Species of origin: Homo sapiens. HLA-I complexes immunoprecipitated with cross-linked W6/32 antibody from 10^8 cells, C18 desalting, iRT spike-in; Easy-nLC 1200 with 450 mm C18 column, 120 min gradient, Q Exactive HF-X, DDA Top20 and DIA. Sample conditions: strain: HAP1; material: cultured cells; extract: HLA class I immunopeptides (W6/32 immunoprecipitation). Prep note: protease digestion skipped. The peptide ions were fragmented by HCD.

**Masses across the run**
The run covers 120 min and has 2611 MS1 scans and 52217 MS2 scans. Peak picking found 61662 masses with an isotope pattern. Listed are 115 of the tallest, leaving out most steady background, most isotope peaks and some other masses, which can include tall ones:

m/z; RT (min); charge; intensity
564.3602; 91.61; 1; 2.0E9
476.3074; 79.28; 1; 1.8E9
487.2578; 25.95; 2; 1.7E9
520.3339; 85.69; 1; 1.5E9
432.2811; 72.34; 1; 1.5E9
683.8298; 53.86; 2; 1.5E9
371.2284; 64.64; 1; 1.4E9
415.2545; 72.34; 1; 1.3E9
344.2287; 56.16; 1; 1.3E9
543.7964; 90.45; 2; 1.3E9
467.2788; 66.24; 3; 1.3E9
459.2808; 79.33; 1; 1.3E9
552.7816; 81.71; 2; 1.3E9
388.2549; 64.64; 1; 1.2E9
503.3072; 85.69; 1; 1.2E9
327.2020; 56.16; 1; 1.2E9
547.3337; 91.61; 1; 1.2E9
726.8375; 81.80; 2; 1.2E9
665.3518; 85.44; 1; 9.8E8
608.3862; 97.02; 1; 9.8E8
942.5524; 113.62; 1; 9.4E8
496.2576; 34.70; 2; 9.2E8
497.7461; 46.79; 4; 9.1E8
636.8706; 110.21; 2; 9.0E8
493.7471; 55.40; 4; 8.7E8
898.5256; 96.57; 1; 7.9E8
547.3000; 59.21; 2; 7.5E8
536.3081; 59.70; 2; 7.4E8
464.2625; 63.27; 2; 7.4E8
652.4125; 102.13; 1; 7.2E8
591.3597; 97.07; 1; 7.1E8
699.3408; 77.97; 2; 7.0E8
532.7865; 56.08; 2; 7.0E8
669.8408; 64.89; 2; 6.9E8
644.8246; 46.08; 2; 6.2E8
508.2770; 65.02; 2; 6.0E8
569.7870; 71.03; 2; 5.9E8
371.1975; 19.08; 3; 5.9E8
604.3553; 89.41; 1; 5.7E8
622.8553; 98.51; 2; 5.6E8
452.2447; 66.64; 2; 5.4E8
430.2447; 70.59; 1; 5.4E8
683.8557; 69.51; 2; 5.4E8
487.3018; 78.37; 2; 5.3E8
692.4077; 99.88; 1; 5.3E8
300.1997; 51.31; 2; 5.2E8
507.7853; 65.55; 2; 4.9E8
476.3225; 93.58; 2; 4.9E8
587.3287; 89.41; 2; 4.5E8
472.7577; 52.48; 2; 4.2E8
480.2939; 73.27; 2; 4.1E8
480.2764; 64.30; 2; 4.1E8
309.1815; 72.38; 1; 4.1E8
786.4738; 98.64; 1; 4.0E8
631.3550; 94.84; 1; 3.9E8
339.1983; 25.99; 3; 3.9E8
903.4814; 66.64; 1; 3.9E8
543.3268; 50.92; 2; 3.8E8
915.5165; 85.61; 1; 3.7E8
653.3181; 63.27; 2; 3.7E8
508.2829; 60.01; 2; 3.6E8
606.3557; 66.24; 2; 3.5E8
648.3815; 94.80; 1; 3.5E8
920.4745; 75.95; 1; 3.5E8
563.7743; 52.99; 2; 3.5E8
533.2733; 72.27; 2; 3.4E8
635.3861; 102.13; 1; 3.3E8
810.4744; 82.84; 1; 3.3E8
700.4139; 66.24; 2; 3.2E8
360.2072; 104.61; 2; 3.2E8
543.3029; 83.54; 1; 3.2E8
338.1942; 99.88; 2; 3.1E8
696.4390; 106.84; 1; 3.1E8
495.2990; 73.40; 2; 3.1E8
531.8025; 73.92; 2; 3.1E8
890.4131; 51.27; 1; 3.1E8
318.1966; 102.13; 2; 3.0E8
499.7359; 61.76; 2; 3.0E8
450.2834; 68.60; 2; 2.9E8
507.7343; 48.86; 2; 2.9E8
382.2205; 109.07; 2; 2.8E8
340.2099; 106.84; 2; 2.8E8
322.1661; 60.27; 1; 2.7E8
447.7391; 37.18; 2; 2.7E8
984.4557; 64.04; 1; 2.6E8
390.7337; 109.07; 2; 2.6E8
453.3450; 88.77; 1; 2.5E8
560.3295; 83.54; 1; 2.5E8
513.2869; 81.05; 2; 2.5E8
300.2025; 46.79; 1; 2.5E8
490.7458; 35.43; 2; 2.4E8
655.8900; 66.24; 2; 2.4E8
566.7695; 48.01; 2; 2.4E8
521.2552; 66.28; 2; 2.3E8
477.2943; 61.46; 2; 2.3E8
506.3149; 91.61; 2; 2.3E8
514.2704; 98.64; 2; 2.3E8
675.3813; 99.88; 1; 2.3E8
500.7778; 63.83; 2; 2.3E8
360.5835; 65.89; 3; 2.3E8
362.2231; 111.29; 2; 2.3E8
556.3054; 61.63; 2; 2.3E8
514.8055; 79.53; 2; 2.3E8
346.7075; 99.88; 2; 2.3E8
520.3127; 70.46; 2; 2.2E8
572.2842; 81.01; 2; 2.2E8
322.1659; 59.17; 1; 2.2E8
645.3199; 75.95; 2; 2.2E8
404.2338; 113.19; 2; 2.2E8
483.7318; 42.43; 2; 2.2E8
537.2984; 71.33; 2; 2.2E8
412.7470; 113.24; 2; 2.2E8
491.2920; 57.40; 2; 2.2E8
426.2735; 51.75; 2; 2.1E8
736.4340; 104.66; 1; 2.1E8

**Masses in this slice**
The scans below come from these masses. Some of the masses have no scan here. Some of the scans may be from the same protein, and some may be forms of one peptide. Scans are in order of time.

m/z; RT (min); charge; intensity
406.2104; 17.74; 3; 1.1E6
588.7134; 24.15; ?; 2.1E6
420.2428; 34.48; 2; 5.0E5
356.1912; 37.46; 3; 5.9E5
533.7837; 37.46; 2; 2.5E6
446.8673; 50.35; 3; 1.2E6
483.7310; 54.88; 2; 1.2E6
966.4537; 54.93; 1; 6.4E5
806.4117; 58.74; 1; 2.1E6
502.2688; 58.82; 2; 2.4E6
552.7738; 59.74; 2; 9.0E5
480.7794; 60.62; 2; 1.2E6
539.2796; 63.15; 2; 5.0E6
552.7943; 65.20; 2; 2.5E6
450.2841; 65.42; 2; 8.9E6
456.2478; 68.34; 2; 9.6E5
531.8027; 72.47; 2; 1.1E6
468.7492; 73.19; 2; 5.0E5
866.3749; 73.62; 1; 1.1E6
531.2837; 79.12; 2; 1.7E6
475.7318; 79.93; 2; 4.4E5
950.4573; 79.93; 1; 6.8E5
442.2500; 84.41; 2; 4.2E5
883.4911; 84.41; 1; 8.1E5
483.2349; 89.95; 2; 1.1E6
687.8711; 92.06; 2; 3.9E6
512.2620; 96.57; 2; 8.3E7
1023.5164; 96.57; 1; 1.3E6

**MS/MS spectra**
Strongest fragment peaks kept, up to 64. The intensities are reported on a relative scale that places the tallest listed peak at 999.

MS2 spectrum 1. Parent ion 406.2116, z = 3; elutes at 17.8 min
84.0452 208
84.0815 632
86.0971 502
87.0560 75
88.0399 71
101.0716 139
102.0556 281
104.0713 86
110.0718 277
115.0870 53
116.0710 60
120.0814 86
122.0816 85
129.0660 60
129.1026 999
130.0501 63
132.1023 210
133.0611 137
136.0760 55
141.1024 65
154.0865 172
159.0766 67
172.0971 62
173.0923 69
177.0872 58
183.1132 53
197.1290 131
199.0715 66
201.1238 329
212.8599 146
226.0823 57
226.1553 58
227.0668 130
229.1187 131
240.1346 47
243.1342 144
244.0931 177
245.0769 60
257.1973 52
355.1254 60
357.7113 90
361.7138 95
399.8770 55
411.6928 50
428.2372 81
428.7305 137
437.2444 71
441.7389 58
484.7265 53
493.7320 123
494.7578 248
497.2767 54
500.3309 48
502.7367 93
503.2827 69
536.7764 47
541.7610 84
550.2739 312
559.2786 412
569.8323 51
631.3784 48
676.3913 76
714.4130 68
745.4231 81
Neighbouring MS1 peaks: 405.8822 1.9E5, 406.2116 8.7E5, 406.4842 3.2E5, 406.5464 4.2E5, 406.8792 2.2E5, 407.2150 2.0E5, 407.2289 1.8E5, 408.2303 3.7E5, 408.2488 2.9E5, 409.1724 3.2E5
Fragment matches: {"132.1023": "y1 +L", "503.2827": "y4 +KNE", "631.3784": "y5 +K", "745.4231": "y6 +N", "437.2444": "y7(2+) +Q", "494.7578": "y8(2+) +D", "559.2786": "y9(2+) +E", "229.1187": "b2 +VE", "243.1342": "y2-18", "428.2372": "y7-18(2+)", "428.7305": "y7-17(2+)", "550.2739": "y9-18(2+)", "201.1238": "a2", "84.0452": "imm E-18", "84.0815": "imm K-17", "86.0971": "imm L/I", "87.0560": "imm N", "88.0399": "imm D", "101.0716": "imm Q", "102.0556": "imm E"}
Candidates, best first:
1. VEDQNKKNEL [confident]
From: E3 ubiquitin-protein ligase makorin-2 (MKRN2, Q9H000)

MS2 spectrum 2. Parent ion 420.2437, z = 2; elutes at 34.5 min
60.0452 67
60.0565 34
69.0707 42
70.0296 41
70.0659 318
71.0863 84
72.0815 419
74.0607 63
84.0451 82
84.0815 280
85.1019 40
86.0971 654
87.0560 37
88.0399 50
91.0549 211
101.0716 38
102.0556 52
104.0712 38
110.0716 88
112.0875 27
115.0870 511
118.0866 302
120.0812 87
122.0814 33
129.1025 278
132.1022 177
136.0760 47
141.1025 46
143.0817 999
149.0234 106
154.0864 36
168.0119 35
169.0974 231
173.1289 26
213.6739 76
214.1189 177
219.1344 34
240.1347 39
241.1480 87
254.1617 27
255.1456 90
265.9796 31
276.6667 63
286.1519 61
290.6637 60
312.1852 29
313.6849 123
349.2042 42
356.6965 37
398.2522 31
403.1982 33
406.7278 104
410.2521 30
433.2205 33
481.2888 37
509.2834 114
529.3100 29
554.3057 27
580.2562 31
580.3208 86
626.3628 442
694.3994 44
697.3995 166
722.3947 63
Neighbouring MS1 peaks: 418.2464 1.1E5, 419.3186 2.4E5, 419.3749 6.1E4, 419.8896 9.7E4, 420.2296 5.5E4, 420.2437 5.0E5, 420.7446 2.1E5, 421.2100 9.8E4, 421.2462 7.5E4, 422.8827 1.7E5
Fragment matches: {"118.0866": "y1 +V", "529.3100": "y5", "626.3628": "y6 +P", "313.6849": "y6(2+)", "697.3995": "y7 +A", "349.2042": "y7(2+)", "143.0817": "b2 +AA", "214.1189": "b3 +A", "554.3057": "b6 +PRS", "722.3947": "b8 +PA", "115.0870": "a2", "694.3994": "a8", "141.1025": "int(AP-28)", "169.0974": "int(AP)", "240.1347": "int(AAP)", "254.1617": "int(PR)", "509.2834": "int(PRSPA)", "60.0452": "imm S", "70.0659": "imm P", "72.0815": "imm V", "112.0875": "imm R-17"}
Candidates, best first:
1. AAAPRSPAV [confident]
From: Ataxin-2 (ATXN2, Q99700)

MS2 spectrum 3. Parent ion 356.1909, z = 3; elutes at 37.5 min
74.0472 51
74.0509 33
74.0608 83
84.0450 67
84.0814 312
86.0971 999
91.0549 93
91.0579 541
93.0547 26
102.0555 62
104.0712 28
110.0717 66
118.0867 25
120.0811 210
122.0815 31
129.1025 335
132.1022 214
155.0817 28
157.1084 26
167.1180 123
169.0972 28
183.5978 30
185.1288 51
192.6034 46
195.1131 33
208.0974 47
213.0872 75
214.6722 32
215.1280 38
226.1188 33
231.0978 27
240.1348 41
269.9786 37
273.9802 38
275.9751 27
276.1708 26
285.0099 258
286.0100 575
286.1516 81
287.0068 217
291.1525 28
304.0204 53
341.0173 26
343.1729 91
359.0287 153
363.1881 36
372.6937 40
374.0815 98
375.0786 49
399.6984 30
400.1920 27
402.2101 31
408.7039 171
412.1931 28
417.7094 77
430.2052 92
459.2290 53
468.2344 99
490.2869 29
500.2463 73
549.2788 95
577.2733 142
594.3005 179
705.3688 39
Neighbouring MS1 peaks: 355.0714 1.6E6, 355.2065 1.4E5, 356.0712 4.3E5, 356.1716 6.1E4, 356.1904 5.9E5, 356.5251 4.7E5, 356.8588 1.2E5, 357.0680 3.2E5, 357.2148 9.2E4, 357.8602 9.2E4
Fragment matches: {"132.1022": "y1 +I", "490.2869": "y4 +KET", "286.1516": "b2 +RE", "343.1729": "b3 +G", "430.2052": "b4 +S", "577.2733": "b5 +F", "705.3688": "b6 +K", "417.7094": "b7(2+) +E", "468.2344": "b8(2+) +T", "412.1931": "b4-18", "408.7039": "b7-18(2+)", "459.2290": "b8-18(2+)", "402.2101": "a4", "549.2788": "a5", "74.0608": "imm T", "84.0450": "imm E-18", "84.0814": "imm K-17", "86.0971": "imm L/I", "102.0555": "imm E", "120.0811": "imm F"}
Candidates, best first:
1. REGSFKETI [confident]
From: Integrator complex subunit 13 (INTS13, Q9NVM9)

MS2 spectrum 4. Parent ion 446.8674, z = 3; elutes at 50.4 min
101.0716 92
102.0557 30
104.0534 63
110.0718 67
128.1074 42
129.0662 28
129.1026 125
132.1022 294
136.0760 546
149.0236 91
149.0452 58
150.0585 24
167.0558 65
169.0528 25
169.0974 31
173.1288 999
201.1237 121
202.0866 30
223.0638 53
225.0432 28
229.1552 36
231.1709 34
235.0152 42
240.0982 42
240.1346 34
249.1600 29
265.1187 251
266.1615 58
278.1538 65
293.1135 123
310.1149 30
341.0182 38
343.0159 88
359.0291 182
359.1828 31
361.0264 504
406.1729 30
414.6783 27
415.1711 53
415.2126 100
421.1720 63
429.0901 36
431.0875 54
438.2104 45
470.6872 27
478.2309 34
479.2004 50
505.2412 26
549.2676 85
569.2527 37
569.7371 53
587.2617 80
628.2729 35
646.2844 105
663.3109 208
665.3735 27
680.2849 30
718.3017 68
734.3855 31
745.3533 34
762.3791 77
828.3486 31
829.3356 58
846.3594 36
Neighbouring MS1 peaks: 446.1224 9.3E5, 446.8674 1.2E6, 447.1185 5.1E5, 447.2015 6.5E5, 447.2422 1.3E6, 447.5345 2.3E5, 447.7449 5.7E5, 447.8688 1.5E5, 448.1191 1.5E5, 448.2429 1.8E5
Fragment matches: {"150.0585": "y1 +M", "278.1538": "y2 +K", "415.2126": "y3 +H", "587.2617": "y5 +GD", "718.3017": "y6 +M", "846.3594": "y7 +Q", "569.7371": "y9(2+) +YE", "201.1237": "b2 +SL", "569.2527": "y5-18", "828.3486": "y7-18", "829.3356": "y7-17", "414.6783": "y7-18(2+)", "415.1711": "y7-17(2+)", "479.2004": "y8-18(2+)", "173.1288": "a2", "265.1187": "int(YE-28)", "266.1615": "int(HK)", "293.1135": "int(YE)", "310.1149": "int(GDH)", "421.1720": "int(YEQ)", "438.2104": "int(GDHK)", "101.0716": "imm Q", "102.0557": "imm E", "104.0534": "imm M", "110.0718": "imm H", "136.0760": "imm Y"}
Candidates, best first:
1. SLYEQMGDHKM [confident]
From: General transcription factor 3C polypeptide 3 (GTF3C3, Q9Y5Q9)

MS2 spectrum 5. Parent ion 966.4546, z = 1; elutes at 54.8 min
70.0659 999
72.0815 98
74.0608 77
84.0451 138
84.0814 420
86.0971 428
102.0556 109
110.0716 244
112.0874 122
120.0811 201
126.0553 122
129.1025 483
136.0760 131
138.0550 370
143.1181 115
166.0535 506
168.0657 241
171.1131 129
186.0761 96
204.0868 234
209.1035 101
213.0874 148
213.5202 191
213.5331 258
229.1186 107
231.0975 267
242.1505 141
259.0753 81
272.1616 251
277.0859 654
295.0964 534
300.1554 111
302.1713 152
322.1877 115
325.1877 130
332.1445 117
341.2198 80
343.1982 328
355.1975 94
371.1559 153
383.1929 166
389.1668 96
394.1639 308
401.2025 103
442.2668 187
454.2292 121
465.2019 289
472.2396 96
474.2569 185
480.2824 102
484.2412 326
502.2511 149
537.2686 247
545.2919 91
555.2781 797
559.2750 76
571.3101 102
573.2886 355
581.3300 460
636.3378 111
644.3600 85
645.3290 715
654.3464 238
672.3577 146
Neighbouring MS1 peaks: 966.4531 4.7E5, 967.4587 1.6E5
Fragment matches: {"166.0535": "y1 +M[+15.9949]", "295.0964": "y2 +E", "394.1639": "y3 +V", "465.2019": "y4 +A", "231.0975": "b2 +TE", "332.1445": "b3 +T", "389.1668": "b4 +G", "502.2511": "b5 +L", "573.2886": "b6 +A", "672.3577": "b7 +V", "277.0859": "y2-18", "401.2025": "y4-64", "571.3101": "y6-64", "371.1559": "b4-18", "484.2412": "b5-18", "555.2781": "b6-18", "654.3464": "b7-18", "74.0608": "a1", "474.2569": "a5", "545.2919": "a6", "644.3600": "a7", "242.1505": "int(GLA)", "272.1616": "int(TGL)", "300.1554": "int(AVE)", "341.2198": "int(GLAV)", "343.1982": "int(TGLA)", "72.0815": "imm V", "84.0451": "imm E-18", "86.0971": "imm L/I", "102.0556": "imm E"}
Candidates, best first:
1. TETGLAVEM[+15.9949] [fairly confident]
2. TETGIAVEM[+15.9949] [doubtful]
From: Regulating synaptic membrane exocytosis protein 4 (RIMS4, Q9H426) (or a close relative)

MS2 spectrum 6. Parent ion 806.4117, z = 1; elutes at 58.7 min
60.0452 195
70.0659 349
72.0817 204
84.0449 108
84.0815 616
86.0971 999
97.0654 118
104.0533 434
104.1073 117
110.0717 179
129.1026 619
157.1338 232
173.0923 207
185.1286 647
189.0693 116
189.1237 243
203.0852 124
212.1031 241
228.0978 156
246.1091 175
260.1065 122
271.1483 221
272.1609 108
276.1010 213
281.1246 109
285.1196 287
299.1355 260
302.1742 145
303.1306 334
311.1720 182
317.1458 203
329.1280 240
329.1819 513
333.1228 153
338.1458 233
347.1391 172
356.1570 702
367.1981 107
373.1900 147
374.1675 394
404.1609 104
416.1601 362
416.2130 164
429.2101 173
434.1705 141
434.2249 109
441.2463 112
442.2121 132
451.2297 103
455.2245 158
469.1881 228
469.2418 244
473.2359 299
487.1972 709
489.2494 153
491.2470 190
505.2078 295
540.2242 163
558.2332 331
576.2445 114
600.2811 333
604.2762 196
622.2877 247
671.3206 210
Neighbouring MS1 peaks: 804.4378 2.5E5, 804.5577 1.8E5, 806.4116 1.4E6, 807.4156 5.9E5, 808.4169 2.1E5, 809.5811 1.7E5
Fragment matches: {"189.1237": "y2 +AV", "434.2249": "y5 +SGT", "491.2470": "y6 +G", "622.2877": "y7 +M", "185.1286": "b2 +IA", "373.1900": "b4 +MG", "272.1609": "y3-18", "329.1819": "y4-18", "416.2130": "y5-18", "473.2359": "y6-18", "604.2762": "y7-18", "442.2121": "b5-18", "600.2811": "b7-18", "671.3206": "b8-18", "157.1338": "a2", "228.0978": "int(SGT-18)", "246.1091": "int(SGT)", "260.1065": "int(AMG)", "276.1010": "int(MGS)", "303.1306": "int(GSGT)", "317.1458": "int(SGTA)", "333.1228": "int(MGSG)", "347.1391": "int(AMGS)", "60.0452": "imm S", "72.0817": "imm V", "86.0971": "imm L/I", "104.0533": "imm M"}
Candidates, best first:
1. IAMGSGTAV [confident]
From: Sarcoplasmic/endoplasmic reticulum calcium ATPase 2 (ATP2A2, P16615) (or a close relative)

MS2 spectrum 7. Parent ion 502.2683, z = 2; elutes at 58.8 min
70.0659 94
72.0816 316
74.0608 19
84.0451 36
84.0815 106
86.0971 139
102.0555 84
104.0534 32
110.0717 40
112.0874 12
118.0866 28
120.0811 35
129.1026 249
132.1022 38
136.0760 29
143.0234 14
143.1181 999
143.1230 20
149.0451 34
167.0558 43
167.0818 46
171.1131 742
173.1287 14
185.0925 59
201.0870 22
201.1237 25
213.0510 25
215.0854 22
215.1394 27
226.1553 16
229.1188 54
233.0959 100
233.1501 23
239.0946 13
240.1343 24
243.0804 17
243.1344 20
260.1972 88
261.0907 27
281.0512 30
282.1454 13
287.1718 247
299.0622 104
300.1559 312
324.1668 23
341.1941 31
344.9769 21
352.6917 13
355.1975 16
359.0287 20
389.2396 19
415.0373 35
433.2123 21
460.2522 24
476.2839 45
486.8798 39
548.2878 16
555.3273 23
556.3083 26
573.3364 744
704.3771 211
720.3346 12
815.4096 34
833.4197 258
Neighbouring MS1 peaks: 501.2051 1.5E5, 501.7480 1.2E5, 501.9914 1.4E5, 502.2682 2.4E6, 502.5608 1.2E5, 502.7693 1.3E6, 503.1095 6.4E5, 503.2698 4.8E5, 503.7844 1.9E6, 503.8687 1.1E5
Fragment matches: {"132.1022": "y1 +L", "233.1501": "y2 +T", "476.2839": "y4 +SR", "573.3364": "y5 +P", "287.1718": "y5(2+)", "704.3771": "y6 +M", "352.6917": "y6(2+)", "833.4197": "y7 +E", "171.1131": "b2 +AV", "300.1559": "b3 +E", "215.1394": "y2-18", "555.3273": "y5-18", "556.3083": "y5-17", "815.4096": "y7-18", "282.1454": "b3-18", "143.1181": "a2", "167.0818": "int(PS-18)", "185.0925": "int(PS)", "201.1237": "int(VE-28)", "229.1188": "int(VE)", "233.0959": "int(EM-28)", "243.0804": "int(EM-18)", "261.0907": "int(EM)", "341.1941": "int(PSR)", "70.0659": "imm P", "72.0816": "imm V", "74.0608": "imm T", "84.0451": "imm E-18", "86.0971": "imm L/I", "102.0555": "imm E", "104.0534": "imm M", "112.0874": "imm R-17"}
Candidates, best first:
1. AVEMPSRTL [confident]
From: Regulating synaptic membrane exocytosis protein 4 (RIMS4, Q9H426)

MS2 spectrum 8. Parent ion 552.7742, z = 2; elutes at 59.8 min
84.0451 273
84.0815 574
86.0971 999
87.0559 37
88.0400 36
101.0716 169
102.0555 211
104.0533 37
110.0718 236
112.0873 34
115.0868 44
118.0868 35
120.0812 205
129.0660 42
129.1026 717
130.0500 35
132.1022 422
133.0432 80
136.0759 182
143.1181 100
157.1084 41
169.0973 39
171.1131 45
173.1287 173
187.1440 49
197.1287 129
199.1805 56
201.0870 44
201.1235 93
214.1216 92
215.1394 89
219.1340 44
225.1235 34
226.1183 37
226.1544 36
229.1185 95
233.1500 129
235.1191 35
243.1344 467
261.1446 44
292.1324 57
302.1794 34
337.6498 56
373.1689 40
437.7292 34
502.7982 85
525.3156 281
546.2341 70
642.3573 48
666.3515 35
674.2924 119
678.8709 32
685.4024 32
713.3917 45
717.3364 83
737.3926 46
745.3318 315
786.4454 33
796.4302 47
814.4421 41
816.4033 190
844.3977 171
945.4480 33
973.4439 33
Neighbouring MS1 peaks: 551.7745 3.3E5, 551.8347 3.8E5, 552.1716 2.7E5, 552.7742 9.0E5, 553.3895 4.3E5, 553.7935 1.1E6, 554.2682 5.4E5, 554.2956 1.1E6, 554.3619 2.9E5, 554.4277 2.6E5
Fragment matches: {"132.1022": "y1 +L", "261.1446": "y2 +E", "546.2341": "b4", "674.2924": "b5 +Q", "337.6498": "b5(2+)", "745.3318": "b6 +A", "373.1689": "b6(2+)", "844.3977": "b7 +V", "973.4439": "b8 +E", "243.1344": "y2-18", "717.3364": "a6", "816.4033": "a7", "945.4480": "a8", "84.0451": "imm E-18", "86.0971": "imm L/I", "101.0716": "imm Q", "102.0555": "imm E", "104.0533": "imm M", "112.0873": "imm R-17"}
Candidates, best first:
1. REMEQAVEL [confident]
From: Inhibitor of nuclear factor kappa-B kinase subunit beta (IKBKB, O14920)

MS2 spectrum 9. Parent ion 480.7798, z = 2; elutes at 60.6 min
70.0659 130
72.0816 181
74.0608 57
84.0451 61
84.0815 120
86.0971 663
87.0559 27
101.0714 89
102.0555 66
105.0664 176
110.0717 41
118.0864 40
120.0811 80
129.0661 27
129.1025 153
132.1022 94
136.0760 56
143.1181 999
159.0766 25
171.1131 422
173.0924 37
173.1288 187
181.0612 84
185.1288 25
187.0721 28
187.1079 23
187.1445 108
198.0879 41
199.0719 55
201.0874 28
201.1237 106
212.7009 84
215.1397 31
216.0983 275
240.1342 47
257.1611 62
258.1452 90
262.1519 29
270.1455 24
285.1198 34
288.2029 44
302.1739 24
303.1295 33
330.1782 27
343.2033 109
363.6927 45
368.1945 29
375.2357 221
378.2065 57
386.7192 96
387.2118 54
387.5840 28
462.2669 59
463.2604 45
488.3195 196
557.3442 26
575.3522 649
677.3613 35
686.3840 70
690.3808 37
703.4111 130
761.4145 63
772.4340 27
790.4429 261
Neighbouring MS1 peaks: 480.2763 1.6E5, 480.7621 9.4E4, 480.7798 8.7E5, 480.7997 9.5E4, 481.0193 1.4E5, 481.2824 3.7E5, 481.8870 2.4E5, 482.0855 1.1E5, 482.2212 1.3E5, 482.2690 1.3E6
Fragment matches: {"132.1022": "y1 +I", "288.2029": "y2 +R", "375.2357": "y3 +S", "488.3195": "y4 +I", "575.3522": "y5 +S", "703.4111": "y6 +Q", "790.4429": "y7 +S", "171.1131": "b2 +GL", "258.1452": "b3 +S", "557.3442": "y5-18", "686.3840": "y6-17", "343.2033": "y6-18(2+)", "772.4340": "y7-18", "386.7192": "y7-18(2+)", "387.2118": "y7-17(2+)", "240.1342": "b3-18", "368.1945": "b4-18", "143.1181": "a2", "173.1288": "int(LS-28)", "198.0879": "int(SQ-18)", "201.1237": "int(LS)", "216.0983": "int(SQ)", "285.1198": "int(SQS-18)", "303.1295": "int(SQS)", "84.0451": "imm Q-17", "86.0971": "imm L/I", "101.0714": "imm Q"}
Candidates, best first:
1. GLSQSISRI [confident]
From: Splicing factor, arginine/serine-rich 19 (SCAF1, Q9H7N4)

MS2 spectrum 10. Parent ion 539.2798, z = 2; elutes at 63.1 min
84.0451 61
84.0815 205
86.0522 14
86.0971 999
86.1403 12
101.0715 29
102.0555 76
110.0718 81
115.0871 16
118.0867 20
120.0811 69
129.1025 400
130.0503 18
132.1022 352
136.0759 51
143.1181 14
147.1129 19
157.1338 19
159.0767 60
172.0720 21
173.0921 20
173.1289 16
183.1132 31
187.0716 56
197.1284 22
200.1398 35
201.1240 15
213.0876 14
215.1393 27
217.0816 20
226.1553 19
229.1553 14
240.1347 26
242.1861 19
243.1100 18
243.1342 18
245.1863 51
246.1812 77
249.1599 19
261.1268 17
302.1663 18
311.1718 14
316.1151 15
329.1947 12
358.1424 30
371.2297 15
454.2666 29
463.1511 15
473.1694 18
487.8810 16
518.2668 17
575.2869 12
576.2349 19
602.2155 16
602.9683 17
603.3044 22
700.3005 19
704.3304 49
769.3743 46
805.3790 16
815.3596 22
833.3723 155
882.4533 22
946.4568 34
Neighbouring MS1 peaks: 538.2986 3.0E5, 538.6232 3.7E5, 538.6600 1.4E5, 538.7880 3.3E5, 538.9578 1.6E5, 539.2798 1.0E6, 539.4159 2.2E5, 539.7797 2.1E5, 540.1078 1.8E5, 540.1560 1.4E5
Fragment matches: {"132.1022": "y1 +L", "245.1863": "y2 +I", "371.2297": "b3 +KEL", "518.2668": "b4 +M[+15.9949]", "575.2869": "b5 +G", "704.3304": "b6 +E", "833.3723": "b7 +E", "946.4568": "b8 +I", "240.1347": "b2-18", "454.2666": "b4-64", "769.3743": "b7-64", "815.3596": "b7-18", "882.4533": "b8-64", "805.3790": "a7", "159.0767": "int(GE-28)", "187.0716": "int(GE)", "215.1393": "int(EL-28)", "243.1342": "int(EL)", "261.1268": "int(LM[+15.9949])", "316.1151": "int(GEE)", "463.1511": "int(M[+15.9949]GEE)", "84.0451": "imm E-18", "84.0815": "imm K-17", "86.0971": "imm L/I", "102.0555": "imm E"}
Candidates, best first:
1. KELM[+15.9949]GEEIL [confident]
From: Leucine--tRNA ligase, cytoplasmic (LARS1, Q9P2J5)

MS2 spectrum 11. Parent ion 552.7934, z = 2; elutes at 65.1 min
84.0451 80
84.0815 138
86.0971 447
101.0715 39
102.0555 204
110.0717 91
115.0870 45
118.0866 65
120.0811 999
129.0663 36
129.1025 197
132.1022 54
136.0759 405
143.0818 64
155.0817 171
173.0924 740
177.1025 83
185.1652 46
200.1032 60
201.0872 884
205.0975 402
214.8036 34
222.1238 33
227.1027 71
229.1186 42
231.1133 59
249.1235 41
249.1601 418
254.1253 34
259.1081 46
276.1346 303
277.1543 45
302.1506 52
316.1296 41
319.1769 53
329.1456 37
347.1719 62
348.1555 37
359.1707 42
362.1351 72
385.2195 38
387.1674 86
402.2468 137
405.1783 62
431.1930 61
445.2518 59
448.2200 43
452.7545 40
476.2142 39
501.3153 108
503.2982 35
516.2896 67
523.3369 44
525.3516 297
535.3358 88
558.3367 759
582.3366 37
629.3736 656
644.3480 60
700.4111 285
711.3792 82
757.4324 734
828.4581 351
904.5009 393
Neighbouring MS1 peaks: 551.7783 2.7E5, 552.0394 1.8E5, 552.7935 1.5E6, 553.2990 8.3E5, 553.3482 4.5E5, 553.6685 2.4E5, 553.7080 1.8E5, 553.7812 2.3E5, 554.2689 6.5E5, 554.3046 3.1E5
Fragment matches: {"132.1022": "y1 +L", "402.2468": "y3 +NR", "501.3153": "y4 +V", "558.3367": "y5 +G", "629.3736": "y6 +A", "700.4111": "y7 +A", "757.4324": "y8 +G", "904.5009": "y9 +F", "452.7545": "y9(2+)", "201.0872": "b2 +AE", "348.1555": "b3 +F", "405.1783": "b4 +G", "476.2142": "b5 +A", "385.2195": "y3-17", "387.1674": "b4-18", "173.0924": "a2", "448.2200": "a5", "101.0715": "int(GA-28)", "115.0870": "int(AA-28)", "129.0663": "int(GA)", "143.0818": "int(AA)", "177.1025": "int(FG-28)", "200.1032": "int(GAA)", "205.0975": "int(FG)", "276.1346": "int(FGA)", "347.1719": "int(FGAA)", "84.0451": "imm E-18", "86.0971": "imm L/I", "102.0555": "imm E", "120.0811": "imm F"}
Candidates, best first:
1. AEFGAAGVNRL [confident]
From: Radical S-adenosyl methionine domain-containing protein 1, mitochondrial (RSAD1, Q9HA92)

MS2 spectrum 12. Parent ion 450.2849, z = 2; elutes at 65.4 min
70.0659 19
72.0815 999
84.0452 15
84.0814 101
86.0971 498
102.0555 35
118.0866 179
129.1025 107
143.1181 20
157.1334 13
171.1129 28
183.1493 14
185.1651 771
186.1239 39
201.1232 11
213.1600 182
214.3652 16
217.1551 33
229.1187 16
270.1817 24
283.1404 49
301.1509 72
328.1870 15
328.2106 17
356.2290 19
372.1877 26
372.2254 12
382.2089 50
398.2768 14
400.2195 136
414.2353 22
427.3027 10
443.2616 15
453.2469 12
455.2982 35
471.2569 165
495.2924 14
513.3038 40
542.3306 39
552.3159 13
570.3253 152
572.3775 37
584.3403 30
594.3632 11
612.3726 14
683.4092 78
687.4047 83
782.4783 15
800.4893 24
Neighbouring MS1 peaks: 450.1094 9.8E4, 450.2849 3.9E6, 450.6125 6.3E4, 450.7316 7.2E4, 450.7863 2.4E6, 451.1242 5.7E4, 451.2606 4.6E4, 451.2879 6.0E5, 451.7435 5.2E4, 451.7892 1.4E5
Fragment matches: {"118.0866": "y1 +V", "217.1551": "y2 +V", "572.3775": "y6", "687.4047": "y7 +D", "800.4893": "y8 +L", "213.1600": "b2 +VL", "328.1870": "b3 +D", "513.3038": "b5 +GK", "612.3726": "b6 +V", "683.4092": "b7 +A", "782.4783": "b8 +V", "270.1817": "y3-18", "495.2924": "b5-18", "594.3632": "b6-18", "185.1651": "a2", "143.1181": "int(VA-28)", "171.1129": "int(VA)", "186.1239": "int(GK)", "201.1232": "int(LD-28)", "229.1187": "int(LD)", "301.1509": "int(DGK)", "356.2290": "int(GKVA)", "398.2768": "int(KVAV)", "400.2195": "int(DGKV)", "414.2353": "int(LDGK)", "72.0815": "imm V", "84.0814": "imm K-17", "86.0971": "imm L/I"}
Candidates, best first:
1. VLDGKVAVV [confident]
From: Transcription factor SOX-5 (SOX5, P35711)

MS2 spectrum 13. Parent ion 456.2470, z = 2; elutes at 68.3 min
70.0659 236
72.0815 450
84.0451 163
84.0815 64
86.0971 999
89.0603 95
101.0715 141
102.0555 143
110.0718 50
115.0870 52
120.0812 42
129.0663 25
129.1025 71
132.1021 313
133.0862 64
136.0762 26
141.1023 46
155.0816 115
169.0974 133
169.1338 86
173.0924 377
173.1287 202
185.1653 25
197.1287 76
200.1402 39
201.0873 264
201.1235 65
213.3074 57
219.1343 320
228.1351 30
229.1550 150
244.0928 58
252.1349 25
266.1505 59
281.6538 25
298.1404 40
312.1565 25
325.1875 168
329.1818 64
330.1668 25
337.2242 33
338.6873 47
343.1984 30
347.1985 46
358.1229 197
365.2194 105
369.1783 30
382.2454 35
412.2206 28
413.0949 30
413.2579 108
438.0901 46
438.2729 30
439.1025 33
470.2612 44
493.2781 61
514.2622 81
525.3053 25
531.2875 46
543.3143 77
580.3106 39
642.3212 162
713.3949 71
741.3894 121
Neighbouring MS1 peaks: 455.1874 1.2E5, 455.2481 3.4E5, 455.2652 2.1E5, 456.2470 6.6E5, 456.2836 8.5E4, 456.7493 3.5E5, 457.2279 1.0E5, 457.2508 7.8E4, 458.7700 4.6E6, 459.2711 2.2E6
Fragment matches: {"132.1021": "y1 +L", "219.1343": "y2 +S", "543.3143": "y5 +PVQ", "201.0873": "b2 +AE", "298.1404": "b3 +P", "369.1783": "b4 +A", "201.1235": "y2-18", "329.1818": "y3-18", "330.1668": "y3-17", "525.3053": "y5-18", "173.0924": "a2", "141.1023": "int(PA-28)", "169.0974": "int(PA)", "169.1338": "int(PV-28)", "197.1287": "int(PV)", "200.1402": "int(VQ-28)", "228.1351": "int(VQ)", "266.1505": "int(PAP)", "325.1875": "int(PVQ)", "365.2194": "int(PAPV)", "412.2206": "int(PVQS)", "493.2781": "int(PAPVQ)", "580.3106": "int(PAPVQS)", "70.0659": "imm P", "72.0815": "imm V", "84.0451": "imm E-18", "86.0971": "imm L/I", "101.0715": "imm Q", "102.0555": "imm E"}
Candidates, best first:
1. AEPAPVQSL [confident]
From: Glycoprotein endo-alpha-1,2-mannosidase-like protein (MANEAL, Q5VSG8)

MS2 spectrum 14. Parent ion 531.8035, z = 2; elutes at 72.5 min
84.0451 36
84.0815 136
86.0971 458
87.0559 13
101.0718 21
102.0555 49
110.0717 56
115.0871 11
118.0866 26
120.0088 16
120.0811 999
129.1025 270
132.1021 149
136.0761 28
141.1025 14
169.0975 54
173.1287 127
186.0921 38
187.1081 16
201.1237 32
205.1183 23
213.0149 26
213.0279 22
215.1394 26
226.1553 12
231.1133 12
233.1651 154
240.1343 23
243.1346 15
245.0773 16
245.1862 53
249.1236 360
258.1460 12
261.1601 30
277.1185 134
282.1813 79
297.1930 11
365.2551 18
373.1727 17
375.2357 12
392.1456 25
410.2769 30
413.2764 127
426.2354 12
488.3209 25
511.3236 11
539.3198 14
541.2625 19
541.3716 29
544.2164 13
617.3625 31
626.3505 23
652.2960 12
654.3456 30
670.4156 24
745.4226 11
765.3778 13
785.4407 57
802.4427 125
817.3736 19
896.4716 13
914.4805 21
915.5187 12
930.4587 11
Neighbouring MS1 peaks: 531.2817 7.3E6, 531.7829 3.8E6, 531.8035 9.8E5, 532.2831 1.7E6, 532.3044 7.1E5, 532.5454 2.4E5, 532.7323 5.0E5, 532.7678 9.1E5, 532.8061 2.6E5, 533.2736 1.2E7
Fragment matches: {"118.0866": "y1 +V", "375.2357": "y3 +RT", "488.3209": "y4 +I", "617.3625": "y5 +E", "745.4226": "y6 +Q", "802.4427": "y7 +G", "915.5187": "y8 +L", "261.1601": "b2 +FL", "201.1237": "y2-18", "233.1651": "a2", "215.1394": "int(EI-28)", "243.1346": "int(EI)", "84.0451": "imm E-18", "86.0971": "imm L/I", "101.0718": "imm Q", "102.0555": "imm E", "120.0811": "imm F"}
Candidates, best first:
1. FLGQEIRTV [confident]
From: Metal transporter CNNM4 (CNNM4, Q6P4Q7)

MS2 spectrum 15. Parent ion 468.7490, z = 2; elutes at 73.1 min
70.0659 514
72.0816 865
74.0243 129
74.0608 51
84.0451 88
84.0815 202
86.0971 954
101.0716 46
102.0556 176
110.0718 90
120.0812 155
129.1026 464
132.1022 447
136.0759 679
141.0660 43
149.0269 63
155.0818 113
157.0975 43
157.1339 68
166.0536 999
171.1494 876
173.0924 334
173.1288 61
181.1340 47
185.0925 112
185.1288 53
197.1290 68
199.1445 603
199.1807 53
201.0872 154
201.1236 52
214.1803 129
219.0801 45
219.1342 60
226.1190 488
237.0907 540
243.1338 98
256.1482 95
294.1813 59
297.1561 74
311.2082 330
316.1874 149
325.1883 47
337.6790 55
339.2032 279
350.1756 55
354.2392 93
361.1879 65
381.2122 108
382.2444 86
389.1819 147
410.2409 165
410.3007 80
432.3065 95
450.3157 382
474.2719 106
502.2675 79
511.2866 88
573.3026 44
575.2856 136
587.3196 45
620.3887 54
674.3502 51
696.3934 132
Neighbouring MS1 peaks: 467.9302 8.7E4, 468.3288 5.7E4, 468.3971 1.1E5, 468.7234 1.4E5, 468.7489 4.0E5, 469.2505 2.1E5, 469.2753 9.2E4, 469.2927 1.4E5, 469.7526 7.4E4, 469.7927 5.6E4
Fragment matches: {"166.0536": "y1 +M[+15.9949]", "237.0907": "y2 +A", "350.1756": "y3 +I", "575.2856": "y6 +PGA", "199.1445": "b2 +VV", "587.3196": "b6", "102.0556": "y1-64", "173.0924": "y2-64", "219.0801": "y2-18", "511.2866": "y6-64", "674.3502": "y7-64", "181.1340": "b2-18", "171.1494": "a2", "155.0818": "int(PG)", "157.1339": "int(AI-28)", "185.1288": "int(AI)", "226.1190": "int(PGA)", "339.2032": "int(PGAI)", "389.1819": "int(YPGA)", "410.2409": "int(PGAIA)", "70.0659": "imm P", "72.0816": "imm V", "86.0971": "imm L/I", "136.0759": "imm Y"}
Candidates, best first:
1. VVYPGAIAM[+15.9949] [confident]
From: Transcription factor SOX-5 (SOX5, P35711)

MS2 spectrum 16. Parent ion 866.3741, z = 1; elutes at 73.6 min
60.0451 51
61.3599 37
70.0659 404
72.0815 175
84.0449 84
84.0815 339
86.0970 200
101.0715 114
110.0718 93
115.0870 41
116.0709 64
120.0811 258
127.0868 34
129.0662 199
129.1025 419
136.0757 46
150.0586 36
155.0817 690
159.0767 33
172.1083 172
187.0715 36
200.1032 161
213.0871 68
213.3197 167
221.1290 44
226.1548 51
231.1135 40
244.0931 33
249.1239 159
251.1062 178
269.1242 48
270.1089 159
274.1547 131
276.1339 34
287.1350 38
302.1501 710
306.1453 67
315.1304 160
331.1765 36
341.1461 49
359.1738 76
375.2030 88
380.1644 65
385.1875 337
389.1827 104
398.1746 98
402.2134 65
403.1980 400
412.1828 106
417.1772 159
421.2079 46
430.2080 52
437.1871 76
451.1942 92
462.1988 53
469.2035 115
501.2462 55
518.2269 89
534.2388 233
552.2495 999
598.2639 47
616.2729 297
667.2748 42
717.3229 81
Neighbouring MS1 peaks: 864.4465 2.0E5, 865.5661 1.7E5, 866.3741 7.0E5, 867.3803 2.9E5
Fragment matches: {"150.0586": "y1 +M", "251.1062": "y2 +T", "398.1746": "y3 +F", "552.2495": "y5 +PG", "667.2748": "y6 +D", "129.0662": "b2 +GA", "200.1032": "b3 +A", "315.1304": "b4 +D", "412.1828": "b5 +P", "469.2035": "b6 +G", "616.2729": "b7 +F", "717.3229": "b8 +T", "380.1644": "y3-18", "437.1871": "y4-18", "534.2388": "y5-18", "451.1942": "b6-18", "598.2639": "b7-18", "101.0715": "a2", "172.1083": "a3", "287.1350": "a4", "127.0868": "int(PG-28)", "155.0817": "int(PG)", "159.0767": "int(AD-28)", "187.0715": "int(AD)", "213.0871": "int(DP)", "221.1290": "int(FT-28)", "231.1135": "int(FT-18)", "249.1239": "int(FT)", "270.1089": "int(DPG)", "302.1501": "int(PGF)", "306.1453": "int(GFT)", "341.1461": "int(ADPG)", "403.1980": "int(PGFT)", "417.1772": "int(DPGF)", "70.0659": "imm P", "120.0811": "imm F"}
Candidates, best first:
1. GAADPGFTM [confident]
From: Leucine-rich repeat and calponin homology domain-containing protein 2 (LRCH2, Q5VUJ6)

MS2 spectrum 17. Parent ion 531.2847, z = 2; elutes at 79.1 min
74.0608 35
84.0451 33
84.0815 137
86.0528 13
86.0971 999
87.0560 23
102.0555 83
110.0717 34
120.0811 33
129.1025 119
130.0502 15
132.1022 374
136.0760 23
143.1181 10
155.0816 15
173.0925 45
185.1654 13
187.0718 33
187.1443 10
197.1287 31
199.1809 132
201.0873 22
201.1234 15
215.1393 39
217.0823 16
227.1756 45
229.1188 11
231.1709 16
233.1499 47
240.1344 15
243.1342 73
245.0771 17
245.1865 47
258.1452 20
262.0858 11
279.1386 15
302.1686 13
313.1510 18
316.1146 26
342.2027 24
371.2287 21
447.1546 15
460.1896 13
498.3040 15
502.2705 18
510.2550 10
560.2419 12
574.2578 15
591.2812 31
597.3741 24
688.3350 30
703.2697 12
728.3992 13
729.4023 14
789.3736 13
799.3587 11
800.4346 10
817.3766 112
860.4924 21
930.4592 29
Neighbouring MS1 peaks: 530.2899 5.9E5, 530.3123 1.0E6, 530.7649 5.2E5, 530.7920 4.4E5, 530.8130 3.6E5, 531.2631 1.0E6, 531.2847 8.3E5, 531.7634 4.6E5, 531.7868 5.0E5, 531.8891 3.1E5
Against scan 10, this peptide measures about 15.99 Da lighter. The peaks in common include scan 10's b3, y1 and y2. Moved by the same mass: scan 10's b4 to 502.2705, b6 to 688.3350, b7 to 817.3766, b8 to 930.4592.
Fragment matches: {"132.1022": "y1 +L", "245.1865": "y2 +I", "258.1452": "b2 +KE", "371.2287": "b3 +L", "502.2705": "b4 +M", "688.3350": "b6 +GE", "817.3766": "b7 +E", "930.4592": "b8 +I", "227.1756": "y2-18", "240.1344": "b2-18", "187.0718": "int(GE)", "215.1393": "int(EL-28)", "243.1342": "int(EL)", "316.1146": "int(GEE)", "447.1546": "int(MGEE)", "84.0451": "imm E-18", "84.0815": "imm K-17", "86.0971": "imm L/I", "102.0555": "imm E"}
Candidates, best first:
1. KELMGEEIL [confident]
From: Leucine--tRNA ligase, cytoplasmic (LARS1, Q9P2J5)

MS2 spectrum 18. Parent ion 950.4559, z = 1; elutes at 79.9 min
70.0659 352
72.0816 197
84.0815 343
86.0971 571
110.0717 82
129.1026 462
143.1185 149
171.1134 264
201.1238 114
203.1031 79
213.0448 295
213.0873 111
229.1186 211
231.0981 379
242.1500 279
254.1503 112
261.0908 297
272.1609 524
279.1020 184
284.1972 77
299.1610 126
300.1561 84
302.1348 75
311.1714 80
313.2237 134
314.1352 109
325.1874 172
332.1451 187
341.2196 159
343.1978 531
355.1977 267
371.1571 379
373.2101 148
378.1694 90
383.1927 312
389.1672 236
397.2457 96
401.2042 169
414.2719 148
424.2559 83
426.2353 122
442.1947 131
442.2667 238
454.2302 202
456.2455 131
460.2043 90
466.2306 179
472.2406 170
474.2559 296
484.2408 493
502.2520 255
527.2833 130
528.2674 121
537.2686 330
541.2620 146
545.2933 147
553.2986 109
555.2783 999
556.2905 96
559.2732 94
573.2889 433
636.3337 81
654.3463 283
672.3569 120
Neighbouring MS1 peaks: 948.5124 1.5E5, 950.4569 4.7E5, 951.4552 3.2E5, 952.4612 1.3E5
Relative to scan 5, this peptide measures about 16.00 Da lighter. Shared peaks include that scan's b2, b3, b4, b5, b6 and b7. Moved by the same mass: scan 5's y2 to 279.1020, y3 to 378.1694.
Fragment matches: {"279.1020": "y2 +EM", "378.1694": "y3 +V", "231.0981": "b2 +TE", "332.1451": "b3 +T", "389.1672": "b4 +G", "502.2520": "b5 +L", "573.2889": "b6 +A", "672.3569": "b7 +V", "261.0908": "y2-18", "371.1571": "b4-18", "484.2408": "b5-18", "555.2783": "b6-18", "654.3463": "b7-18", "203.1031": "a2", "474.2559": "a5", "545.2933": "a6", "242.1500": "int(GLA)", "254.1503": "int(TGL-18)", "272.1609": "int(TGL)", "284.1972": "int(LAV)", "300.1561": "int(AVE)", "341.2196": "int(GLAV)", "343.1978": "int(TGLA)", "401.2042": "int(ETGL)", "72.0816": "imm V", "86.0971": "imm L/I"}
Candidates, best first:
1. TETGLAVEM [fairly confident]
2. TETGIAVEM [doubtful]
From: Regulating synaptic membrane exocytosis protein 4 (RIMS4, Q9H426) (or a close relative)

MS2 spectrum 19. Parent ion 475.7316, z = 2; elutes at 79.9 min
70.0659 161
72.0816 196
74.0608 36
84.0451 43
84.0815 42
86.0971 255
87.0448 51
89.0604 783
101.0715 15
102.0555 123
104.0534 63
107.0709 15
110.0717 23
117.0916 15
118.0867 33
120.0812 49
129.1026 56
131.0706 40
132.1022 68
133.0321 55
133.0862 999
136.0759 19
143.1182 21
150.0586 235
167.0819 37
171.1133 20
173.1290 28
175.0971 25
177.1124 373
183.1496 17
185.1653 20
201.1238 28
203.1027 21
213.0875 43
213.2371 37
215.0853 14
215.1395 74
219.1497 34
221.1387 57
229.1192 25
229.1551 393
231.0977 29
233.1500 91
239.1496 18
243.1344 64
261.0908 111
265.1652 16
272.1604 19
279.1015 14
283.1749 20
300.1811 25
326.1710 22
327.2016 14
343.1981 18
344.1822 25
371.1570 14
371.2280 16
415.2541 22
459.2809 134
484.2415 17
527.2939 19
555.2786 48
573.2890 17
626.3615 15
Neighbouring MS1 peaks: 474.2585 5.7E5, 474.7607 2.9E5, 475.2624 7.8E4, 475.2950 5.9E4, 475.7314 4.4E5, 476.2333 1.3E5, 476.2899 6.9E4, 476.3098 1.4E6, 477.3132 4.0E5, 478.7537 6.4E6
Same neutral mass as scan 18, at another charge and at about the same time. The peaks in common include that scan's b2, b6 and y2.
Fragment matches: {"150.0586": "y1 +M", "279.1015": "y2 +E", "231.0977": "b2 +TE", "573.2890": "b6", "261.0908": "y2-18", "213.0875": "b2-18", "371.1570": "b4-18", "484.2415": "b5-18", "555.2786": "b6-18", "74.0608": "a1", "203.1027": "a2", "272.1604": "int(TGL)", "343.1981": "int(TGLA)", "72.0816": "imm V", "84.0451": "imm E-18", "86.0971": "imm L/I", "102.0555": "imm E", "104.0534": "imm M"}
Candidates, best first:
1. TETGLAVEM [fairly confident]
2. TETGIAVEM [doubtful]
From: Regulating synaptic membrane exocytosis protein 4 (RIMS4, Q9H426) (or a close relative)

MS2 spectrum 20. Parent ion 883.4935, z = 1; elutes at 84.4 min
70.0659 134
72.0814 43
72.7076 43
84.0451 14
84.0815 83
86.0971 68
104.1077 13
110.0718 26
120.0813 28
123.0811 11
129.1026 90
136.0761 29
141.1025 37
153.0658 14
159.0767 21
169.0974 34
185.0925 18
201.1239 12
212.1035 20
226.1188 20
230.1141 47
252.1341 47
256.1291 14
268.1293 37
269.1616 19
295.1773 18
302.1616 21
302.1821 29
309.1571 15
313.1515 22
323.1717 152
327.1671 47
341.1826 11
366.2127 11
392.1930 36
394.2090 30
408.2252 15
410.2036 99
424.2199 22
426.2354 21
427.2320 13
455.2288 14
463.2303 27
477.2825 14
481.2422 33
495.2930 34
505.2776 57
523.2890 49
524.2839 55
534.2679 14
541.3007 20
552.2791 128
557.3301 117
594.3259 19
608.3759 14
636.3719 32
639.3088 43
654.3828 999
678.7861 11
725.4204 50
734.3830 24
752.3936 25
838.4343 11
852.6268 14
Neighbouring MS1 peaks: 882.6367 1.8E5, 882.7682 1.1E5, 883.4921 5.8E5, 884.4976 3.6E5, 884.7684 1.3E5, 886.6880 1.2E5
Fragment matches: {"557.3301": "y6", "654.3828": "y7 +P", "725.4204": "y8 +A", "159.0767": "b2 +SA", "230.1141": "b3 +A", "327.1671": "b4 +P", "424.2199": "b5 +P", "481.2422": "b6 +G", "552.2791": "b7 +A", "639.3088": "b8 +S", "752.3936": "b9 +L", "636.3719": "y7-18", "463.2303": "b6-18", "534.2679": "b7-18", "734.3830": "b9-18", "524.2839": "a7", "141.1025": "int(AP-28)", "169.0974": "int(AP)", "201.1239": "int(SL)", "226.1188": "int(PGA)", "252.1341": "int(PPG)", "313.1515": "int(PGAS)", "323.1717": "int(APPG)", "410.2036": "int(PPGAS)", "426.2354": "int(PGASL)", "523.2890": "int(PPGASL)", "70.0659": "imm P", "86.0971": "imm L/I"}
Candidates, best first:
1. SAAPPGASLL [confident]
From: Androgen receptor (AR, P10275)

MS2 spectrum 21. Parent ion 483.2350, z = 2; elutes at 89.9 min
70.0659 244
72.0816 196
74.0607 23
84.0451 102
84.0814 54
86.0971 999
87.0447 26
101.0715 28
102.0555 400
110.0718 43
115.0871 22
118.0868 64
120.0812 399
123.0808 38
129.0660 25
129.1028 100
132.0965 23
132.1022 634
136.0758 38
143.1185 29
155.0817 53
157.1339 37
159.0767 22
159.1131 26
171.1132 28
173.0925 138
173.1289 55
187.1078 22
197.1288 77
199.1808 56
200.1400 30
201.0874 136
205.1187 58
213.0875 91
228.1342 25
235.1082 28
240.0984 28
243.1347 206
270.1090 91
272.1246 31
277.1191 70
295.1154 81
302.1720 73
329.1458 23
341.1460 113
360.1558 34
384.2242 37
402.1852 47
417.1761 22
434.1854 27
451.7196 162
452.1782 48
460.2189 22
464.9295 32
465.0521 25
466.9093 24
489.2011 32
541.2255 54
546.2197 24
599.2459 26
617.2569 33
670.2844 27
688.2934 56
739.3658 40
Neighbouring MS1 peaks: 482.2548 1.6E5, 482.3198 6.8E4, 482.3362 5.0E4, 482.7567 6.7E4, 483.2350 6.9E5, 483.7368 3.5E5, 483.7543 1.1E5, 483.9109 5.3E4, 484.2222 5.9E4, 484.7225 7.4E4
Fragment matches: none made
Candidates, best first: no peptide assigned

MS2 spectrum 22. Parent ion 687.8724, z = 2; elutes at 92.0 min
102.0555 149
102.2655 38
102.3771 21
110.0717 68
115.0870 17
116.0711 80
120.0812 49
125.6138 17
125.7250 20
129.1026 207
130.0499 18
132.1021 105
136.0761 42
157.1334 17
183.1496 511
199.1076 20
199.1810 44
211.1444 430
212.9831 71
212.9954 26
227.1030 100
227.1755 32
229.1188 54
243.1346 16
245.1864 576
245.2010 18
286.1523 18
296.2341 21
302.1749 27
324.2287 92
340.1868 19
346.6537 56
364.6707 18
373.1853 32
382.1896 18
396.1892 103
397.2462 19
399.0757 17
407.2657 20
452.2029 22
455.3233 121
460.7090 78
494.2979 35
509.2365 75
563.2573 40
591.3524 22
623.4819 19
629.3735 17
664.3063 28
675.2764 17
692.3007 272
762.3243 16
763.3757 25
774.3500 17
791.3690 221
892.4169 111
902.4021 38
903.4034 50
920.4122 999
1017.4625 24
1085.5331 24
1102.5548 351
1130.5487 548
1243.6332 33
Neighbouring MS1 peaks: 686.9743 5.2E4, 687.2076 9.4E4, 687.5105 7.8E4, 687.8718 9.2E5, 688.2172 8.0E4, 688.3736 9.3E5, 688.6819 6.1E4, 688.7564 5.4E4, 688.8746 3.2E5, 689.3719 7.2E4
Fragment matches: {"132.1021": "y1 +L", "245.1864": "y2 +I", "455.3233": "y4 +PI", "286.1523": "b2 +RE", "563.2573": "b4 +YN", "692.3007": "b5 +E", "346.6537": "b5(2+)", "791.3690": "b6 +V", "396.1892": "b6(2+)", "920.4122": "b7 +E", "460.7090": "b7(2+)", "1017.4625": "b8 +P", "509.2365": "b8(2+)", "1130.5487": "b9 +I", "1243.6332": "b10 +I", "227.1755": "y2-18", "675.2764": "b5-17", "774.3500": "b6-17", "902.4021": "b7-18", "664.3063": "a5", "763.3757": "a6", "892.4169": "a7", "1102.5548": "a9", "183.1496": "int(PI-28)", "199.1076": "int(EP-28)", "211.1444": "int(PI)", "227.1030": "int(EP)", "229.1188": "int(EV)", "324.2287": "int(PII)", "340.1868": "int(EPI)", "102.0555": "imm E", "136.0761": "imm Y"}
Candidates, best first:
1. REYNEVEPIIL [confident]
From: GDP-L-fucose synthase (GFUS, Q13630)

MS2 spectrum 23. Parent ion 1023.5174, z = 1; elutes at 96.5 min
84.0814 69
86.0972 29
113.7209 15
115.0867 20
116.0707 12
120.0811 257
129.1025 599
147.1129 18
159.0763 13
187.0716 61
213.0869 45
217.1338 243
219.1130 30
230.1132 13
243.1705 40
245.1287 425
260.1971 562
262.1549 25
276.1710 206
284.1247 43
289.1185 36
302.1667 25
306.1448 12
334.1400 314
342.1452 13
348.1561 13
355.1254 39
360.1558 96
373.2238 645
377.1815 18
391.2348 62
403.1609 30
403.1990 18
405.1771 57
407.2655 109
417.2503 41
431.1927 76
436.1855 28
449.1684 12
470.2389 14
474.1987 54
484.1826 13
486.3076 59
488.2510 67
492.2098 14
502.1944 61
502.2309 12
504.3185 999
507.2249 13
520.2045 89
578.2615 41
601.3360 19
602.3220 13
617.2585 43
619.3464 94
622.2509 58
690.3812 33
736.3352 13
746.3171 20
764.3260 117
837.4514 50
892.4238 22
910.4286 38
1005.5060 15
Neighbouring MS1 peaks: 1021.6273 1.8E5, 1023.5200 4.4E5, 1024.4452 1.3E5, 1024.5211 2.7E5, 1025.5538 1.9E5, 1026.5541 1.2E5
Fragment matches: {"260.1971": "y2 +KL", "407.2655": "y3 +F", "504.3185": "y4 +P", "619.3464": "y5 +D", "690.3812": "y6 +A", "837.4514": "y7 +F", "187.0716": "b2 +GE", "334.1400": "b3 +F", "405.1771": "b4 +A", "520.2045": "b5 +D", "617.2585": "b6 +P", "764.3260": "b7 +F", "892.4238": "b8 +K", "486.3076": "y4-18", "601.3360": "y5-18", "602.3220": "y5-17", "502.1944": "b5-18", "746.3171": "b7-18", "159.0763": "a2", "306.1448": "a3", "377.1815": "a4", "492.2098": "a5", "736.3352": "a7", "1005.5060": "p-18", "213.0869": "int(DP)", "217.1338": "int(PF-28)", "219.1130": "int(FA)", "245.1287": "int(PF)", "276.1710": "int(FK)", "284.1247": "int(ADP)", "348.1561": "int(EFA)", "360.1558": "int(DPF)", "373.2238": "int(PFK)", "431.1927": "int(FADP)", "488.2510": "int(DPFK)", "84.0814": "imm K-17", "86.0972": "imm L/I", "120.0811": "imm F"}
Candidates, best first:
1. GEFADPFKL [confident]
From: Nuclear pore complex protein Nup155 (NUP155, O75694)

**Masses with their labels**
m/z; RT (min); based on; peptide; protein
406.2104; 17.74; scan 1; VEDQNKKNEL; MKRN2
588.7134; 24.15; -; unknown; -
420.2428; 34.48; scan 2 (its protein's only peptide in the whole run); AAAPRSPAV; ATXN2 (rests on one peptide)
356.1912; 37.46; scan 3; REGSFKETI; INTS13
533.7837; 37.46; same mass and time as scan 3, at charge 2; REGSFKETI; INTS13
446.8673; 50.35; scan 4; SLYEQMGDHKM; GTF3C3
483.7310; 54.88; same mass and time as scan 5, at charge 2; TETGLAVEM[+15.9949]; RIMS4 (or a close relative)
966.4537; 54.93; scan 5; TETGLAVEM[+15.9949]; RIMS4 (or a close relative)
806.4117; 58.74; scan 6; IAMGSGTAV; ATP2A2 (or a close relative)
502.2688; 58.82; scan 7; AVEMPSRTL; RIMS4
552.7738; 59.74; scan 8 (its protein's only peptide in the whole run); REMEQAVEL; IKBKB (rests on one peptide)
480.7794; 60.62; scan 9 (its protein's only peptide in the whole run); GLSQSISRI; SCAF1 (rests on one peptide)
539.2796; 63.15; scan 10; KELM[+15.9949]GEEIL; LARS1
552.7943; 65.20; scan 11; AEFGAAGVNRL; RSAD1
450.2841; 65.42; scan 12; VLDGKVAVV; SOX5
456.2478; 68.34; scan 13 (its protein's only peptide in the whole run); AEPAPVQSL; MANEAL (rests on one peptide)
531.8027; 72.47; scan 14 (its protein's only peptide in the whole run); FLGQEIRTV; CNNM4 (rests on one peptide)
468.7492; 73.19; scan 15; VVYPGAIAM[+15.9949]; SOX5
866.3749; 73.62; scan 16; GAADPGFTM; LRCH2
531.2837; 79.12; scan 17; KELMGEEIL; LARS1
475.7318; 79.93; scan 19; TETGLAVEM; RIMS4 (or a close relative)
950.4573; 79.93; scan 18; TETGLAVEM; RIMS4 (or a close relative)
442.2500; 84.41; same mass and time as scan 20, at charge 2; SAAPPGASLL; AR
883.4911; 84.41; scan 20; SAAPPGASLL; AR
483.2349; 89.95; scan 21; unknown; -
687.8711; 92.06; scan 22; REYNEVEPIIL; GFUS
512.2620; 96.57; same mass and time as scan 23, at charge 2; GEFADPFKL; NUP155
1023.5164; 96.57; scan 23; GEFADPFKL; NUP155

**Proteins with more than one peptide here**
- Scans 5, 7, 18 and 19: 2 peptides of Regulating synaptic membrane exocytosis protein 4 (RIMS4, Q9H426). These scans cover residues 46-59 of its 269 residues. 1 of the peptides could also come from a close relative.
- Scans 12 and 15: 2 peptides of Transcription factor SOX-5 (SOX5, P35711). These scans cover residues 476-484 and 675-683 of its 763 residues.